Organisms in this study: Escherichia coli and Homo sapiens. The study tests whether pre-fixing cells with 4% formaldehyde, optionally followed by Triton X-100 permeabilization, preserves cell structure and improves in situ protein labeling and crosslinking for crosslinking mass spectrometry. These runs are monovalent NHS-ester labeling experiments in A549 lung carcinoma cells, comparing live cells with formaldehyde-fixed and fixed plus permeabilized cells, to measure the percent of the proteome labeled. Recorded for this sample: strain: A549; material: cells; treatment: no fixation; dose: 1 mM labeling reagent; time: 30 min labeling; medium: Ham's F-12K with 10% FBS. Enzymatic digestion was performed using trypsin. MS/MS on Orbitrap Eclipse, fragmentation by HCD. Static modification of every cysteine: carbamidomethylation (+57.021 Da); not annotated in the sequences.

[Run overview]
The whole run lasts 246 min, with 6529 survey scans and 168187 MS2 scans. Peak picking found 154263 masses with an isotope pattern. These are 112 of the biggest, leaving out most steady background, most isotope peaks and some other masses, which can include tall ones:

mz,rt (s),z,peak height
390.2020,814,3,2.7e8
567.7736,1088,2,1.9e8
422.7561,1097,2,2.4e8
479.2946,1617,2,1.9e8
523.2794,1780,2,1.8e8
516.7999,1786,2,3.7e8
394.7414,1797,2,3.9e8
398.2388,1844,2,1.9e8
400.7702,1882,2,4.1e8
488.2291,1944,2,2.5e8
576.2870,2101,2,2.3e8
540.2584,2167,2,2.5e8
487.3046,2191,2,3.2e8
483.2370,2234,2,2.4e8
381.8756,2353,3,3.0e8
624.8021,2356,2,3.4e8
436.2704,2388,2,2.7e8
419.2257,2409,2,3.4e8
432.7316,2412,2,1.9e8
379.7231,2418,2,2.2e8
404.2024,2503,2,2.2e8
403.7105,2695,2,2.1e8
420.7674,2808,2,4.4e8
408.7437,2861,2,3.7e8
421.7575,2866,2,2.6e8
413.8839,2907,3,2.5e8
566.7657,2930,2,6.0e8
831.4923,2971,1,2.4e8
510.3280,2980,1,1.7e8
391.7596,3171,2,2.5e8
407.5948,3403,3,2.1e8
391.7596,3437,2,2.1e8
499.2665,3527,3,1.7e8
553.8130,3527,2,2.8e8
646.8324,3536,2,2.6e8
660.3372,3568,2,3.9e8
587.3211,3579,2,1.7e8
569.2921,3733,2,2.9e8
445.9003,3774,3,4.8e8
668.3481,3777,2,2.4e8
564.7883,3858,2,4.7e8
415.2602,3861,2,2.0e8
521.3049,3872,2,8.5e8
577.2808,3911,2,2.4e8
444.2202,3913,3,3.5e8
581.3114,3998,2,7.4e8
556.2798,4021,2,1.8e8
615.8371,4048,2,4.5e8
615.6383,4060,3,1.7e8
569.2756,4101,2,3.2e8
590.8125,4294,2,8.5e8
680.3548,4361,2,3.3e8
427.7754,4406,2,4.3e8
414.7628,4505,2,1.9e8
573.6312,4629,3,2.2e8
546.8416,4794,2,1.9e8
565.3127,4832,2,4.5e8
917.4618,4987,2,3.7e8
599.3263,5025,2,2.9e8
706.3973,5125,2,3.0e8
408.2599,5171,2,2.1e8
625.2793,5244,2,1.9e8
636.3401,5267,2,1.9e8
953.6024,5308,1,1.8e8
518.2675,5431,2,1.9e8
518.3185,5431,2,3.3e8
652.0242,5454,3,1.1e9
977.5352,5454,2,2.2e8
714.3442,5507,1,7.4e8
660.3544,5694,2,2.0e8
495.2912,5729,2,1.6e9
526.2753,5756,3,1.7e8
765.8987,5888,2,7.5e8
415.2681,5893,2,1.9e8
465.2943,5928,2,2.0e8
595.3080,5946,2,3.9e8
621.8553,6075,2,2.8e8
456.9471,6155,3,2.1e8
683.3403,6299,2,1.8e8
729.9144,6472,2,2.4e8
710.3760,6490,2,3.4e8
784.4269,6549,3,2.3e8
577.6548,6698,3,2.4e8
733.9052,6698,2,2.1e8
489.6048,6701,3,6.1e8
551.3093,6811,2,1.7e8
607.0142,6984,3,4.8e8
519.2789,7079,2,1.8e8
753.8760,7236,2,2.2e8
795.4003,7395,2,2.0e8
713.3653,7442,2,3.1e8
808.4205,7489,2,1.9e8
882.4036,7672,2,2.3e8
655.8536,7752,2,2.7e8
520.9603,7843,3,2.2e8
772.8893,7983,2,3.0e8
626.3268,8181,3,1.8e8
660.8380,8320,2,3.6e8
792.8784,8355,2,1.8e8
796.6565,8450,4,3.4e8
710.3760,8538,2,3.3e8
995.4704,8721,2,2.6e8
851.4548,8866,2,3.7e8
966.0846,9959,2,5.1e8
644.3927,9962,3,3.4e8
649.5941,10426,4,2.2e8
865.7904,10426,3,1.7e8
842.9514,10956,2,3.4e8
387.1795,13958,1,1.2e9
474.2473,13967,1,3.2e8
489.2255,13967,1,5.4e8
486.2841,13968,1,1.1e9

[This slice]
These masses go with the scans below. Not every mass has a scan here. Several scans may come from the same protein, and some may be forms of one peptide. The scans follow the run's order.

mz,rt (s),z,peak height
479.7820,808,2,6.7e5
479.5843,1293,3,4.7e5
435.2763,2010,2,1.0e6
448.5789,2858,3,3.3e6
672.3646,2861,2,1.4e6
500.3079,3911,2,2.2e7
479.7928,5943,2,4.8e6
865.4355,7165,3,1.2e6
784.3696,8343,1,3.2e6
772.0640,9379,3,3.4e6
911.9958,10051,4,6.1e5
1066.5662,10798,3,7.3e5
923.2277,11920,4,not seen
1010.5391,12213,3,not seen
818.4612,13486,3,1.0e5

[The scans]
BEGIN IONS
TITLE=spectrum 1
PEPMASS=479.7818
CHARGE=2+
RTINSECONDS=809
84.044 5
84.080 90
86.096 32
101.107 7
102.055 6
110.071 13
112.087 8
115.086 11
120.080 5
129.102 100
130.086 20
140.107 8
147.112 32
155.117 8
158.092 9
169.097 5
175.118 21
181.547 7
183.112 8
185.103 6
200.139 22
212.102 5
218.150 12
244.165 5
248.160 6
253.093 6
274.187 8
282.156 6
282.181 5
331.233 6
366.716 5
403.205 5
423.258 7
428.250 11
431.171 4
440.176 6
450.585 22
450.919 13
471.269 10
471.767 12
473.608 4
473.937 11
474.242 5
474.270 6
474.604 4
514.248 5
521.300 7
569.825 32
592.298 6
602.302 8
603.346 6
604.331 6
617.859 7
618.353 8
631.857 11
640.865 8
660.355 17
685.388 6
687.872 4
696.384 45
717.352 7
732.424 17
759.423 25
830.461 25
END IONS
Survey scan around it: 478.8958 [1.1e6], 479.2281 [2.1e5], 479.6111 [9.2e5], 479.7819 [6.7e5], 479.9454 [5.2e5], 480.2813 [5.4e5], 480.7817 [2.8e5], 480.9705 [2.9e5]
Matched peaks: 147.11 (y1) | 218.15 (y2) | 331.23 (y3) | 660.36 (y6) | 759.42 (y7) | 830.46 (y8) | 200.14 (b2) | 129.10 (y1-H2O) | 130.09 (y1-NH3) | 183.11 (b2-NH3) | 282.18 (b3-NH3) | 101.11 (a1) | 471.27 (p-NH3++) | 84.04 (imm E-H2O) | 84.08 (imm K-NH3) | 86.10 (imm L/I) | 102.06 (imm E)
Assignment: KAVAEELAK 0.99
Source protein: FAST kinase domain-containing protein 4 (TBRG4, Q969Z0)

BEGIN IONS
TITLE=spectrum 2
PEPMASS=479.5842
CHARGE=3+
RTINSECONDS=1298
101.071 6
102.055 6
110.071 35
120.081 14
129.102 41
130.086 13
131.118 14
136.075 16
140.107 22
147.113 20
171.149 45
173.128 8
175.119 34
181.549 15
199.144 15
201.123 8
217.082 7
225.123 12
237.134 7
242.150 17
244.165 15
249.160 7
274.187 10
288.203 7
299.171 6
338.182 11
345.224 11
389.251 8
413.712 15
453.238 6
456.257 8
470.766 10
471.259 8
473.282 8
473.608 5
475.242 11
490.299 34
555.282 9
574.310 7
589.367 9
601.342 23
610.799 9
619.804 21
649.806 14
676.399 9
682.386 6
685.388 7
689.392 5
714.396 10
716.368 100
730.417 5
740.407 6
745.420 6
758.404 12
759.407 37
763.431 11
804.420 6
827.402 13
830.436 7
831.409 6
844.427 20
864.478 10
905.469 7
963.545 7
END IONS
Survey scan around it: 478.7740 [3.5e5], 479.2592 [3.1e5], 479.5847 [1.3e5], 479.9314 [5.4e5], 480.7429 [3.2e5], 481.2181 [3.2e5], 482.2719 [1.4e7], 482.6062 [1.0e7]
Matched peaks: 147.11 (y1) | 689.39 (y5) | 804.42 (y6) | 905.47 (y7) | 453.24 (y7++) | 555.28 (y9++) | 619.80 (y10++) | 199.14 (b2) | 129.10 (y1-H2O) | 130.09 (y1-NH3) | 610.80 (y10-H2O++) | 171.15 (a2) | 102.06 (imm E) | 120.08 (imm F)
Assignment: VVEGFTDEEKRK 0.99
Source protein: Ubiquitin-protein ligase E3C (UBE3C, Q15386)
Likely also present: VTHHVTSSVTTLR/3 at m/z 479.93, with 175.12 (y1) | 201.12 (b2) | 288.20 (y2) | 338.18 (b3) | 389.25 (y3) | 475.24 (b4) | 490.30 (y4) | 574.31 (b5) | 589.37 (y5) | 676.40 (y6) | 763.43 (y7) | 864.48 (y8) | 963.55 (y9)

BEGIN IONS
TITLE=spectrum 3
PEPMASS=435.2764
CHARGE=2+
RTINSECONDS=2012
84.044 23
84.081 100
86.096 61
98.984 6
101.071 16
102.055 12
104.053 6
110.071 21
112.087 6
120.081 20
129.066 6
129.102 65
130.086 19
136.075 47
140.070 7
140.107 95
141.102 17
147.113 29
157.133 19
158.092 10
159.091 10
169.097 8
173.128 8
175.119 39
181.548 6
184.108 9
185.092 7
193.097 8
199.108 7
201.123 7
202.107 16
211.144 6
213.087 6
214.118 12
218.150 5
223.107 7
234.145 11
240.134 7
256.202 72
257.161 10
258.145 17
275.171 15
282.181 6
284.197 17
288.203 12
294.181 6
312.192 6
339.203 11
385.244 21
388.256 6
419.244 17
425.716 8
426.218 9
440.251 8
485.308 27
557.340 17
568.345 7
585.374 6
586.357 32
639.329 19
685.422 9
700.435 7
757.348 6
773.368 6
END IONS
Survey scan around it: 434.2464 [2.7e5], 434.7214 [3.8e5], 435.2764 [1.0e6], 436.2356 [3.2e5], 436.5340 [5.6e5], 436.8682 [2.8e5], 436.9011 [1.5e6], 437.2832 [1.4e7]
Matched peaks: 147.11 (y1) | 275.17 (y2) | 388.26 (y3) | 485.31 (y4) | 586.36 (y5) | 685.42 (y6) | 284.20 (b2) | 385.24 (b3) | 129.10 (y1-H2O) | 130.09 (y1-NH3) | 257.16 (y2-H2O) | 258.15 (y2-NH3) | 568.35 (y5-H2O) | 157.13 (a1) | 256.20 (a2) | 294.18 (int TPL-H2O) | 312.19 (int TPL) | 339.20 (int PLQ) | 440.25 (int TPLQ) | 84.04 (imm Q-NH3) | 84.08 (imm K-NH3) | 86.10 (imm L/I) | 101.07 (imm Q)
Assignment: K[Propionyl]VTPLQK 0.90
Source protein: FAST kinase domain-containing protein 4 (TBRG4, Q969Z0)

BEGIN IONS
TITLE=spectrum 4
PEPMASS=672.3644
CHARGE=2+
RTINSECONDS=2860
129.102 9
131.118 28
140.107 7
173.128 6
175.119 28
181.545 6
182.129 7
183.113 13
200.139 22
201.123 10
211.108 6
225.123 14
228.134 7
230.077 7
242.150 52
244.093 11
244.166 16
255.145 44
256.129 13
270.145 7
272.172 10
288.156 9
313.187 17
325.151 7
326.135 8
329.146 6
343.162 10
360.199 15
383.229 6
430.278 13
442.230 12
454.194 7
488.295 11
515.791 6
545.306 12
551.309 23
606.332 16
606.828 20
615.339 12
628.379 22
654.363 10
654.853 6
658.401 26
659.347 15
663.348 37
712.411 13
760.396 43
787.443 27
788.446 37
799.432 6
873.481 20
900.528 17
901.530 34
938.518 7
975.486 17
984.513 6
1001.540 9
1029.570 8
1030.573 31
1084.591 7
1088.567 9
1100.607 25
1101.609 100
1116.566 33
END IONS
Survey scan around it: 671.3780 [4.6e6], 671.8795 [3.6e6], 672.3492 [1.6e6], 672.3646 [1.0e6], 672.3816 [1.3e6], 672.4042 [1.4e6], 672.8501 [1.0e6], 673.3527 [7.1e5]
Matched peaks: 175.12 (y1) | 430.28 (y4) | 712.41 (y7) | 938.52 (y9-NH3) | 663.35 (p-H2O++)
Assignment: GMSISRPNAVVGR 0.90
Source protein: Beta-1,4-galactosyltransferase 1 (B4GALT1, P15291)

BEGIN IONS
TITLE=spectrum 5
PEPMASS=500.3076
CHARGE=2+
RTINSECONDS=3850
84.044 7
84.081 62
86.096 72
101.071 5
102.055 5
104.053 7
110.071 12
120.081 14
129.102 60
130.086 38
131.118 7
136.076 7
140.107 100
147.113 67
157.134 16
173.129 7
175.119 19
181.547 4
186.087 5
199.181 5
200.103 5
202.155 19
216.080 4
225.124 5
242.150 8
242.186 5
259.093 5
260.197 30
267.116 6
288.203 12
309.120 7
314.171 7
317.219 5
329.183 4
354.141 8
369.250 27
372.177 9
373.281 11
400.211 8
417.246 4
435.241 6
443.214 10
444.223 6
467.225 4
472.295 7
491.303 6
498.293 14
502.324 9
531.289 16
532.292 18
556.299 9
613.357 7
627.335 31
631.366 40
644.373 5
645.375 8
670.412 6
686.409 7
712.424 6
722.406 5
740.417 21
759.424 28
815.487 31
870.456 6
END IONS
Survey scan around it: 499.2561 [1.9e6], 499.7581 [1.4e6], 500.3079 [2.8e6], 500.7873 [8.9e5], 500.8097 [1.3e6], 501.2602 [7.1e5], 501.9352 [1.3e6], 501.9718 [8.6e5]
Matched peaks: 147.11 (y1) | 260.20 (y2) | 373.28 (y3) | 502.32 (y4) | 631.37 (y5) | 815.49 (y7) | 369.25 (b3) | 498.29 (b4) | 627.34 (b5) | 314.17 (b5++) | 740.42 (b6) | 129.10 (y1-H2O) | 130.09 (y1-NH3) | 242.19 (y2-H2O) | 613.36 (y5-H2O) | 722.41 (b6-H2O) | 157.13 (a1) | 712.42 (a6) | 491.30 (p-H2O++) | 259.09 (int EE) | 372.18 (int IEE) | 443.21 (int AIEE) | 84.04 (imm E-H2O) | 84.08 (imm K-NH3) | 86.10 (imm L/I) | 102.06 (imm E)
Assignment: [Propionyl]-KAIEELLK 0.55; else K[Propionyl]AIEELLK 0.35
Source protein: Protein POLR1D, isoform 2 (POLR1D, P0DPB5)

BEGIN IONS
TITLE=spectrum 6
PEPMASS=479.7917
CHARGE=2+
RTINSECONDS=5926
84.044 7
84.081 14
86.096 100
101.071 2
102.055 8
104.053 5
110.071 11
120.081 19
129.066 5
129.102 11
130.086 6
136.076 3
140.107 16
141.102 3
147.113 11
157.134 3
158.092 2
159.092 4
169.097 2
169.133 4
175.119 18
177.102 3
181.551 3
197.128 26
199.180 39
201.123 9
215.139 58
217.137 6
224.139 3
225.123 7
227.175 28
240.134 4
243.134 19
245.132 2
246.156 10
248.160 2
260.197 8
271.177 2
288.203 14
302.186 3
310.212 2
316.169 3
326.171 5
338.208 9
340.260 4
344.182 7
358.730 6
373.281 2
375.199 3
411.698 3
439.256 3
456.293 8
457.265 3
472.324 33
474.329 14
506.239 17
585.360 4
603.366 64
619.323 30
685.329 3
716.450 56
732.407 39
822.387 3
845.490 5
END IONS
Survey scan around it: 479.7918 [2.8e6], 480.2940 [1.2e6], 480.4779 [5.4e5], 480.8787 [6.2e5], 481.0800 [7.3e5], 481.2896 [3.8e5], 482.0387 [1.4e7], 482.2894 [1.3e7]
Matched peaks: 175.12 (y1) | 288.20 (y2) | 472.32 (y3) | 603.37 (y4) | 302.19 (y4++) | 716.45 (y5) | 358.73 (y5++) | 243.13 (b2) | 158.09 (y1-NH3) | 271.18 (y2-NH3) | 225.12 (b2-H2O) | 338.21 (b3-H2O) | 102.06 (a1) | 215.14 (a2) | 199.18 (int LL-CO) | 217.14 (int LM-CO) | 227.18 (int LL) | 245.13 (int LM) | 316.17 (int MK[Propionyl]) | 84.04 (imm E-H2O) | 86.10 (imm L/I) | 104.05 (imm M)
Assignment: ELLMK[Propionyl]LR 0.90
Source protein: Elongation factor Ts, mitochondrial (TSFM, P43897)

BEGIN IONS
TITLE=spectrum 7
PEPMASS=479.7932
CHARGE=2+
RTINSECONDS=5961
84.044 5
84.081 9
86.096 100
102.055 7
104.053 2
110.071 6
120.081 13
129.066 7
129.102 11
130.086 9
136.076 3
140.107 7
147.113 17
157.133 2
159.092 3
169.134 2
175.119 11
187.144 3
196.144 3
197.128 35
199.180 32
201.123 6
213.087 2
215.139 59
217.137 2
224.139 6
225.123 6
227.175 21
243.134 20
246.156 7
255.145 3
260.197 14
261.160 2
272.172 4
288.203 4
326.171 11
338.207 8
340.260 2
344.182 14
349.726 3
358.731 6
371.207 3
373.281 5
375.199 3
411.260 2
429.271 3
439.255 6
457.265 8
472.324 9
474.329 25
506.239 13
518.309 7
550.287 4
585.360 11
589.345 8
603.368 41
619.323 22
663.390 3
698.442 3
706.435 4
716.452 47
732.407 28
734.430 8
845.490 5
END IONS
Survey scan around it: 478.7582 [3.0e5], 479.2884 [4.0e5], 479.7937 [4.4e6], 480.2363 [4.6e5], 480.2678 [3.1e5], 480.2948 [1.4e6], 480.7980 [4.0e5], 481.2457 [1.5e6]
The same precursor as scan 6. Recurring here: scan 6's b2, y1, y2, y3, y4, y5 and y5++.
Matched peaks: 175.12 (y1) | 288.20 (y2) | 472.32 (y3) | 603.37 (y4) | 716.45 (y5) | 358.73 (y5++) | 243.13 (b2) | 225.12 (b2-H2O) | 338.21 (b3-H2O) | 102.06 (a1) | 215.14 (a2) | 199.18 (int LL-CO) | 227.18 (int LL) | 84.04 (imm E-H2O) | 86.10 (imm L/I) | 104.05 (imm M)
Assignment: ELLMK[Propionyl]LR 0.85
Source protein: Elongation factor Ts, mitochondrial (TSFM, P43897)

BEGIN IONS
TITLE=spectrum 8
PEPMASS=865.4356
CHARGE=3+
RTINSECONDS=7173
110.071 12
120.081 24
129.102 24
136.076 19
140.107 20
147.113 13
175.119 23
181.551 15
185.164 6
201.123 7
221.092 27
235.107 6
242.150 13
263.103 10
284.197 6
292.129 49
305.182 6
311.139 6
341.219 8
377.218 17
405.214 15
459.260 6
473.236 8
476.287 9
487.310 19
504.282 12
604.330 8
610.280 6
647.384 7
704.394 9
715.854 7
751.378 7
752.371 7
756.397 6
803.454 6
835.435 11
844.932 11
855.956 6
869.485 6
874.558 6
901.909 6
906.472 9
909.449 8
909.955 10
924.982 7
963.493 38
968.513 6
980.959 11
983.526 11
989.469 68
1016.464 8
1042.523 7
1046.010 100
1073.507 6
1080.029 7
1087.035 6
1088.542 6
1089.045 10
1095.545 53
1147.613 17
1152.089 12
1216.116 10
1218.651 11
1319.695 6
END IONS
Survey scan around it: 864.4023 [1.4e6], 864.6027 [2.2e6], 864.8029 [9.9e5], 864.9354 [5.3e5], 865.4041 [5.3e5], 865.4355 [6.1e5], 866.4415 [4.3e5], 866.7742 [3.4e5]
Matched peaks: 175.12 (y1) | 487.31 (y4) | 844.93 (y14++) | 909.45 (y15++) | 989.47 (y16++) | 1046.01 (y17++) | 1095.55 (y18++) | 1152.09 (y19++) | 1216.12 (y21++) | 221.09 (b2) | 292.13 (b3) | 405.21 (b4) | 504.28 (b5) | 1042.52 (y9-NH3) | 980.96 (y16-NH3++) | 1087.04 (y18-NH3++) | 377.22 (a4) | 476.29 (a5) | 242.15 (int GAL) | 284.20 (int ALV) | 341.22 (int GALV) | 136.08 (imm Y) | 909.96 (y15++ isotope)
Assignment: YGALVICETSEQK[Propionyl]TNLEDVGRR 0.35
Source protein: Elongation factor Ts, mitochondrial (TSFM, P43897), if the peptide is right

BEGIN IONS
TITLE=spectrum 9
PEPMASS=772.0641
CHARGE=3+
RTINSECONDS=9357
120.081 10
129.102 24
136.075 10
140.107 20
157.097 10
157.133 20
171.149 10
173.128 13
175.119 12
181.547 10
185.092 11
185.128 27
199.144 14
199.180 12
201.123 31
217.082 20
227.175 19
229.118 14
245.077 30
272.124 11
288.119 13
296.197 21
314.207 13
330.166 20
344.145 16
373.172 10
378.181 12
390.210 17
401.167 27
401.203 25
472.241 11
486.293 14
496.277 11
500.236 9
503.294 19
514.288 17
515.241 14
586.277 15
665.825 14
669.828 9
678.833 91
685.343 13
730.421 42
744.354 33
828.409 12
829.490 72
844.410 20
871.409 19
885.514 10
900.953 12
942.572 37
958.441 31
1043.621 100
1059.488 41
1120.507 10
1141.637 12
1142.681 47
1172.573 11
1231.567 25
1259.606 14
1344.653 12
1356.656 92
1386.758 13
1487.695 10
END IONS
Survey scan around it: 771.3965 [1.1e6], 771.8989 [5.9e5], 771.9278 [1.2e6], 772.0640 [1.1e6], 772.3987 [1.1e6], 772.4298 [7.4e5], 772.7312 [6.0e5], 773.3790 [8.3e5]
Matched peaks: 378.18 (y3) | 515.24 (y4) | 586.28 (y5) | 685.34 (y6) | 871.41 (y8) | 958.44 (y9) | 1059.49 (y10) | 1172.57 (y11) | 1259.61 (y12) | 1356.66 (y13) | 678.83 (y13++) | 1487.70 (y14) | 744.35 (y14++) | 844.41 (y16++) | 900.95 (y17++) | 185.13 (b2) | 401.20 (b4) | 514.29 (b5) | 129.10 (y1-H2O) | 201.12 (y2-NH3) | 669.83 (y13-H2O++) | 496.28 (b5-H2O) | 157.13 (a2) | 486.29 (a5) | 185.09 (int PS) | 199.18 (int LL-CO) | 217.08 (int TD) | 227.18 (int LL) | 229.12 (int DL) | 288.12 (int ATD) | 296.20 (int LLS-H2O) | 314.21 (int LLS) | 330.17 (int TDL) | 373.17 (int SGEV)
Assignment: LATDLLSLMPSLTSGEVAHCAK 0.99
Source protein: FAST kinase domain-containing protein 4 (TBRG4, Q969Z0)
Likely also present: GVDEVTIVNILTNR/2 at m/z 771.93, with 157.10 (b2) | 175.12 (y1) | 272.12 (b3) | 390.21 (y3) | 401.17 (b4) | 500.24 (b5) | 503.29 (y4) | 730.42 (y6) | 829.49 (y7) | 942.57 (y8) | 1043.62 (y9) | 1386.76 (y12)

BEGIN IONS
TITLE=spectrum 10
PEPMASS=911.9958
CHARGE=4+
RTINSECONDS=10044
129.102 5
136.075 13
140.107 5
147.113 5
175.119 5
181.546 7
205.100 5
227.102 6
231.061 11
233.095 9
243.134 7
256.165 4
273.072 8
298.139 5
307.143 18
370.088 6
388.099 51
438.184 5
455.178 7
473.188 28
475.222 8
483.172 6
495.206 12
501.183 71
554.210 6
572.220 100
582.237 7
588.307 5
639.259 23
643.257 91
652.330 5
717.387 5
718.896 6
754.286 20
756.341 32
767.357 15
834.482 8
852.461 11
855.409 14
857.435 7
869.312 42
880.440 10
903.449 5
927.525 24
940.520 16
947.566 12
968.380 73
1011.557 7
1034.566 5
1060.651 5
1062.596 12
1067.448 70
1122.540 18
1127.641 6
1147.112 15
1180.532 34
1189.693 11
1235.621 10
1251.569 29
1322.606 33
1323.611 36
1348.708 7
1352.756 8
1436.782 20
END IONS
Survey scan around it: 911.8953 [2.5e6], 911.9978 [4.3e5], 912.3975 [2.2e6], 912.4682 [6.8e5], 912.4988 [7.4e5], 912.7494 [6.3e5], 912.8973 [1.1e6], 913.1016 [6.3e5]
Matched peaks: 147.11 (y1) | 940.52 (y9) | 1011.56 (y10) | 1436.78 (y15) | 718.90 (y15++) | 1147.11 (y23++) | 834.48 (b8) | 947.57 (b9) | 1060.65 (b10) | 1189.69 (b11) | 1352.76 (b12) | 129.10 (y1-H2O) | 136.08 (imm Y)
Assignment: LLHINATALLEYPEYSGPLLPASAVAPGPSALDRK 0.90
Source protein: FAST kinase domain-containing protein 4 (TBRG4, Q969Z0)
Likely also present: TMLELLNQLDGFEATK/2 at m/z 911.97, with 233.10 (b2) | 475.22 (b4) | 588.31 (b5) | 652.33 (y6) | 767.36 (y7) | 880.44 (y8) | 1122.54 (y10) | 1235.62 (y11) | 1348.71 (y12)

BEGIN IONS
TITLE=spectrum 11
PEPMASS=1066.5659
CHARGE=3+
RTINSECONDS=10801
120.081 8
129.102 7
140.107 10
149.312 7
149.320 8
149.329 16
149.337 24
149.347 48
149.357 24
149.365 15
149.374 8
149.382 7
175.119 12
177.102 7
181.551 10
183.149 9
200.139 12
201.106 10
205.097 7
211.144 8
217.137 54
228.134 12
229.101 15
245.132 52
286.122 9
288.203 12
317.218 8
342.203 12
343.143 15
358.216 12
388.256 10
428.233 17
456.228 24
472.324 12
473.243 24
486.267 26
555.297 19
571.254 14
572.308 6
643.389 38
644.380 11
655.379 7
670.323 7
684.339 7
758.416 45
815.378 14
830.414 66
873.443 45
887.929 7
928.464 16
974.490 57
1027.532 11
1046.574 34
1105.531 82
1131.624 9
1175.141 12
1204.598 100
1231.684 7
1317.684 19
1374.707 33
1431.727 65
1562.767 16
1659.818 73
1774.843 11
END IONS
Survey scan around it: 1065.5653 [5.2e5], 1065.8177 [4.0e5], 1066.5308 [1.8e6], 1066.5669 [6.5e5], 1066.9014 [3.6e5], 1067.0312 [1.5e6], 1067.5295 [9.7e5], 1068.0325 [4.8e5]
Matched peaks: 317.22 (y3) | 388.26 (y4) | 1046.57 (y20++) | 1131.62 (y22++) | 1175.14 (y23++) | 1231.68 (y24++) | 205.10 (b2) | 129.10 (y1-H2O) | 1431.73 (b28-H2O++) | 177.10 (a2) | 120.08 (imm F)
Assignment: GFLNSSELSGLPAGPDREGSLK[Propionyl]DQLALAIGK selected as M+1 0.40
Source protein: Elongation factor Ts, mitochondrial (TSFM, P43897), if the peptide is right

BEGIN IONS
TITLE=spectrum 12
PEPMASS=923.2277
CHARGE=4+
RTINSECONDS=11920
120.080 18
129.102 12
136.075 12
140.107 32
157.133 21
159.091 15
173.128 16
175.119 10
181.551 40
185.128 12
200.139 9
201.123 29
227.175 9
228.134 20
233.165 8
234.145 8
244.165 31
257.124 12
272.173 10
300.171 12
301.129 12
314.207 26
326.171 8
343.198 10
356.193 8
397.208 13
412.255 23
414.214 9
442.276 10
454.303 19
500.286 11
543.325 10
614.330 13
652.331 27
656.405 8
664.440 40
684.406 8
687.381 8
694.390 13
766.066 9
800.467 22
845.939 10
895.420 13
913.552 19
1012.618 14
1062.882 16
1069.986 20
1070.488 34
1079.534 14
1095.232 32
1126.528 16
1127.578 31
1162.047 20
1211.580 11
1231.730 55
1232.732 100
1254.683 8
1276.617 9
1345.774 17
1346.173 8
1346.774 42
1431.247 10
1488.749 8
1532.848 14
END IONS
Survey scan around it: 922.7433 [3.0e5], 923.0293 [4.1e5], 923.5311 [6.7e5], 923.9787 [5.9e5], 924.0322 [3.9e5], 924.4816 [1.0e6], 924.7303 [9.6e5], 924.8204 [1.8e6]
Matched peaks: 234.15 (y2) | 397.21 (y3) | 652.33 (y6) | 895.42 (y8) | 1079.53 (y9) | 1069.99 (y18++) | 1126.53 (y19++) | 1162.05 (y20++) | 1211.58 (y21++) | 228.13 (b2) | 412.26 (b3) | 687.38 (b5) | 800.47 (b6) | 913.55 (b7) | 1012.62 (b8) | 684.41 (b11++) | 129.10 (y1-H2O) | 200.14 (a2) | 343.20 (int QTL) | 356.19 (int VQQ) | 454.30 (int QLLV) | 120.08 (imm F) | 136.08 (imm Y) | 1070.49 (y18++ isotope)
Assignment: NLK[Propionyl]FQLLVQQVALGTMMHCQTLK[Propionyl]DQPSAYSK 0.90
Source protein: Elongation factor Ts, mitochondrial (TSFM, P43897)

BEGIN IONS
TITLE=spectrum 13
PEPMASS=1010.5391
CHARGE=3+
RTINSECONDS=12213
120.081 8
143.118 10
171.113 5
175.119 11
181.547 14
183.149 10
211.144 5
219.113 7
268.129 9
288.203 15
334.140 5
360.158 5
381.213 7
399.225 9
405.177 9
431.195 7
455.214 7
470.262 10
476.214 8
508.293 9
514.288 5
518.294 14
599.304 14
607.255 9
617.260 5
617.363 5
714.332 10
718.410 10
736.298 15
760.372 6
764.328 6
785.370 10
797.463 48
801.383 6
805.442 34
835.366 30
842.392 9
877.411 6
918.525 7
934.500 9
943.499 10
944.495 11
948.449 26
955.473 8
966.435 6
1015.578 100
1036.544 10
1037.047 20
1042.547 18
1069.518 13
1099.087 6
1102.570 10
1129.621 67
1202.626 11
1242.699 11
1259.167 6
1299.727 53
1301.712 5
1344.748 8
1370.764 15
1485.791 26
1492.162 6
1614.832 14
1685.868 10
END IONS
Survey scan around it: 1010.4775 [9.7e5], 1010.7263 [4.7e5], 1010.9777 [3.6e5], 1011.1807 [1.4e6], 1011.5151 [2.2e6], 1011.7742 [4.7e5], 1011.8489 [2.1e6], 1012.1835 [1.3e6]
Matched peaks: 1301.71 (y11) | 944.50 (y17++) | 1036.54 (y19++) | 514.29 (b5) | 120.08 (imm F) | 1037.05 (y19++ isotope)
Assignment: LATDLLSLMPSLTSGEVAHCAKSFALLK[Propionyl] 0.40
Source protein: FAST kinase domain-containing protein 4 (TBRG4, Q969Z0), if the peptide is right

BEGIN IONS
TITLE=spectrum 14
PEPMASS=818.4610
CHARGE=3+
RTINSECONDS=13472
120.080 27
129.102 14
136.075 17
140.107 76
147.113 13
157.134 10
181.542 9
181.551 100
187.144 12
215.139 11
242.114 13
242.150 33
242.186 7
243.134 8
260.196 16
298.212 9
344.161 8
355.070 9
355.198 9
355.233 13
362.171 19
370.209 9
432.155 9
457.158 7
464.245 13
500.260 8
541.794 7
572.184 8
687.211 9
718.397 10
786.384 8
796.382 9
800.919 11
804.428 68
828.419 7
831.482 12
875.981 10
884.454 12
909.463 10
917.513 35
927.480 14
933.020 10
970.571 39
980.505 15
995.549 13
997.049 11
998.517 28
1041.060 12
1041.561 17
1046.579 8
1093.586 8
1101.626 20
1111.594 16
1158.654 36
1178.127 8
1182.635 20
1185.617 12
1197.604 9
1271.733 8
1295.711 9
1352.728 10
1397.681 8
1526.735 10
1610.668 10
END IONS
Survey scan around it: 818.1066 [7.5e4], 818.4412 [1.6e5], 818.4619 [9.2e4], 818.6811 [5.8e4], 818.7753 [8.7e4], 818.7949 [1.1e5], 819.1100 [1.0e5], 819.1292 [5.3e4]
Matched peaks: 147.11 (y1) | 260.20 (y2) | 187.14 (y3++) | 804.43 (y7) | 917.51 (y8) | 1101.63 (y9) | 1158.65 (y10) | 1271.73 (y11) | 927.48 (b8) | 464.25 (b8++) | 998.52 (b9) | 1111.59 (b10) | 1182.64 (b11) | 1295.71 (b12) | 1352.73 (b13) | 1041.06 (b19++) | 129.10 (y1-H2O) | 242.19 (y2-H2O) | 933.02 (y17-H2O++) | 796.38 (b7-H2O) | 909.46 (b8-H2O) | 980.51 (b9-H2O) | 1093.59 (b10-H2O) | 242.15 (int AIG) | 298.21 (int LAL) | 355.23 (int IGK[Propionyl]) | 432.16 (int GENM) | 1041.56 (b19++ isotope)
Assignment: EGSLK[Propionyl]DQLALAIGK[Propionyl]LGENMILK 0.45
Source protein: Elongation factor Ts, mitochondrial (TSFM, P43897), if the peptide is right

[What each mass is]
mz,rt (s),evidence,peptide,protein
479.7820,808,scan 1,KAVAEELAK,TBRG4
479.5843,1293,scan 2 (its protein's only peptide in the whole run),VVEGFTDEEKRK,UBE3C (rests on one peptide)
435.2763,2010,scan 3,K[Propionyl]VTPLQK,TBRG4
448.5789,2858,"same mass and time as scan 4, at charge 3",GMSISRPNAVVGR,B4GALT1
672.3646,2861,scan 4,GMSISRPNAVVGR,B4GALT1
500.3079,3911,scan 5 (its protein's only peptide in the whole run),[Propionyl]-KAIEELLK (site uncertain),POLR1D (rests on one peptide)
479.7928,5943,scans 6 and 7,ELLMK[Propionyl]LR,TSFM
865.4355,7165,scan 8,YGALVICETSEQK[Propionyl]TNLEDVGRR (only a guess),"TSFM, if the peptide is right"
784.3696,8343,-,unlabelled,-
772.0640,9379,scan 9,LATDLLSLMPSLTSGEVAHCAK,TBRG4
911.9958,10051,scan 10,LLHINATALLEYPEYSGPLLPASAVAPGPSALDRK,TBRG4
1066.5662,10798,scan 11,GFLNSSELSGLPAGPDREGSLK[Propionyl]DQLALAIGK selected as M+1 (only a guess),"TSFM, if the peptide is right"
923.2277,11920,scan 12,NLK[Propionyl]FQLLVQQVALGTMMHCQTLK[Propionyl]DQPSAYSK,TSFM
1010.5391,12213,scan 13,LATDLLSLMPSLTSGEVAHCAKSFALLK[Propionyl] (only a guess),"TBRG4, if the peptide is right"
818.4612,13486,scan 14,EGSLK[Propionyl]DQLALAIGK[Propionyl]LGENMILK (only a guess),"TSFM, if the peptide is right"

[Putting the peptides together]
- Scans 1, 3, 9 and 10: 4 peptides of FAST kinase domain-containing protein 4 (TBRG4, Q969Z0). These scans cover residues 316-337, 454-494 and 623-631 of its 631 residues. Scan 13 may belong here too.
- Scans 6, 7 and 12: 2 peptides of Elongation factor Ts, mitochondrial (TSFM, P43897). These scans cover residues 48-54 and 131-161 of its 325 residues. Scans 8, 11 and 14 may belong here too.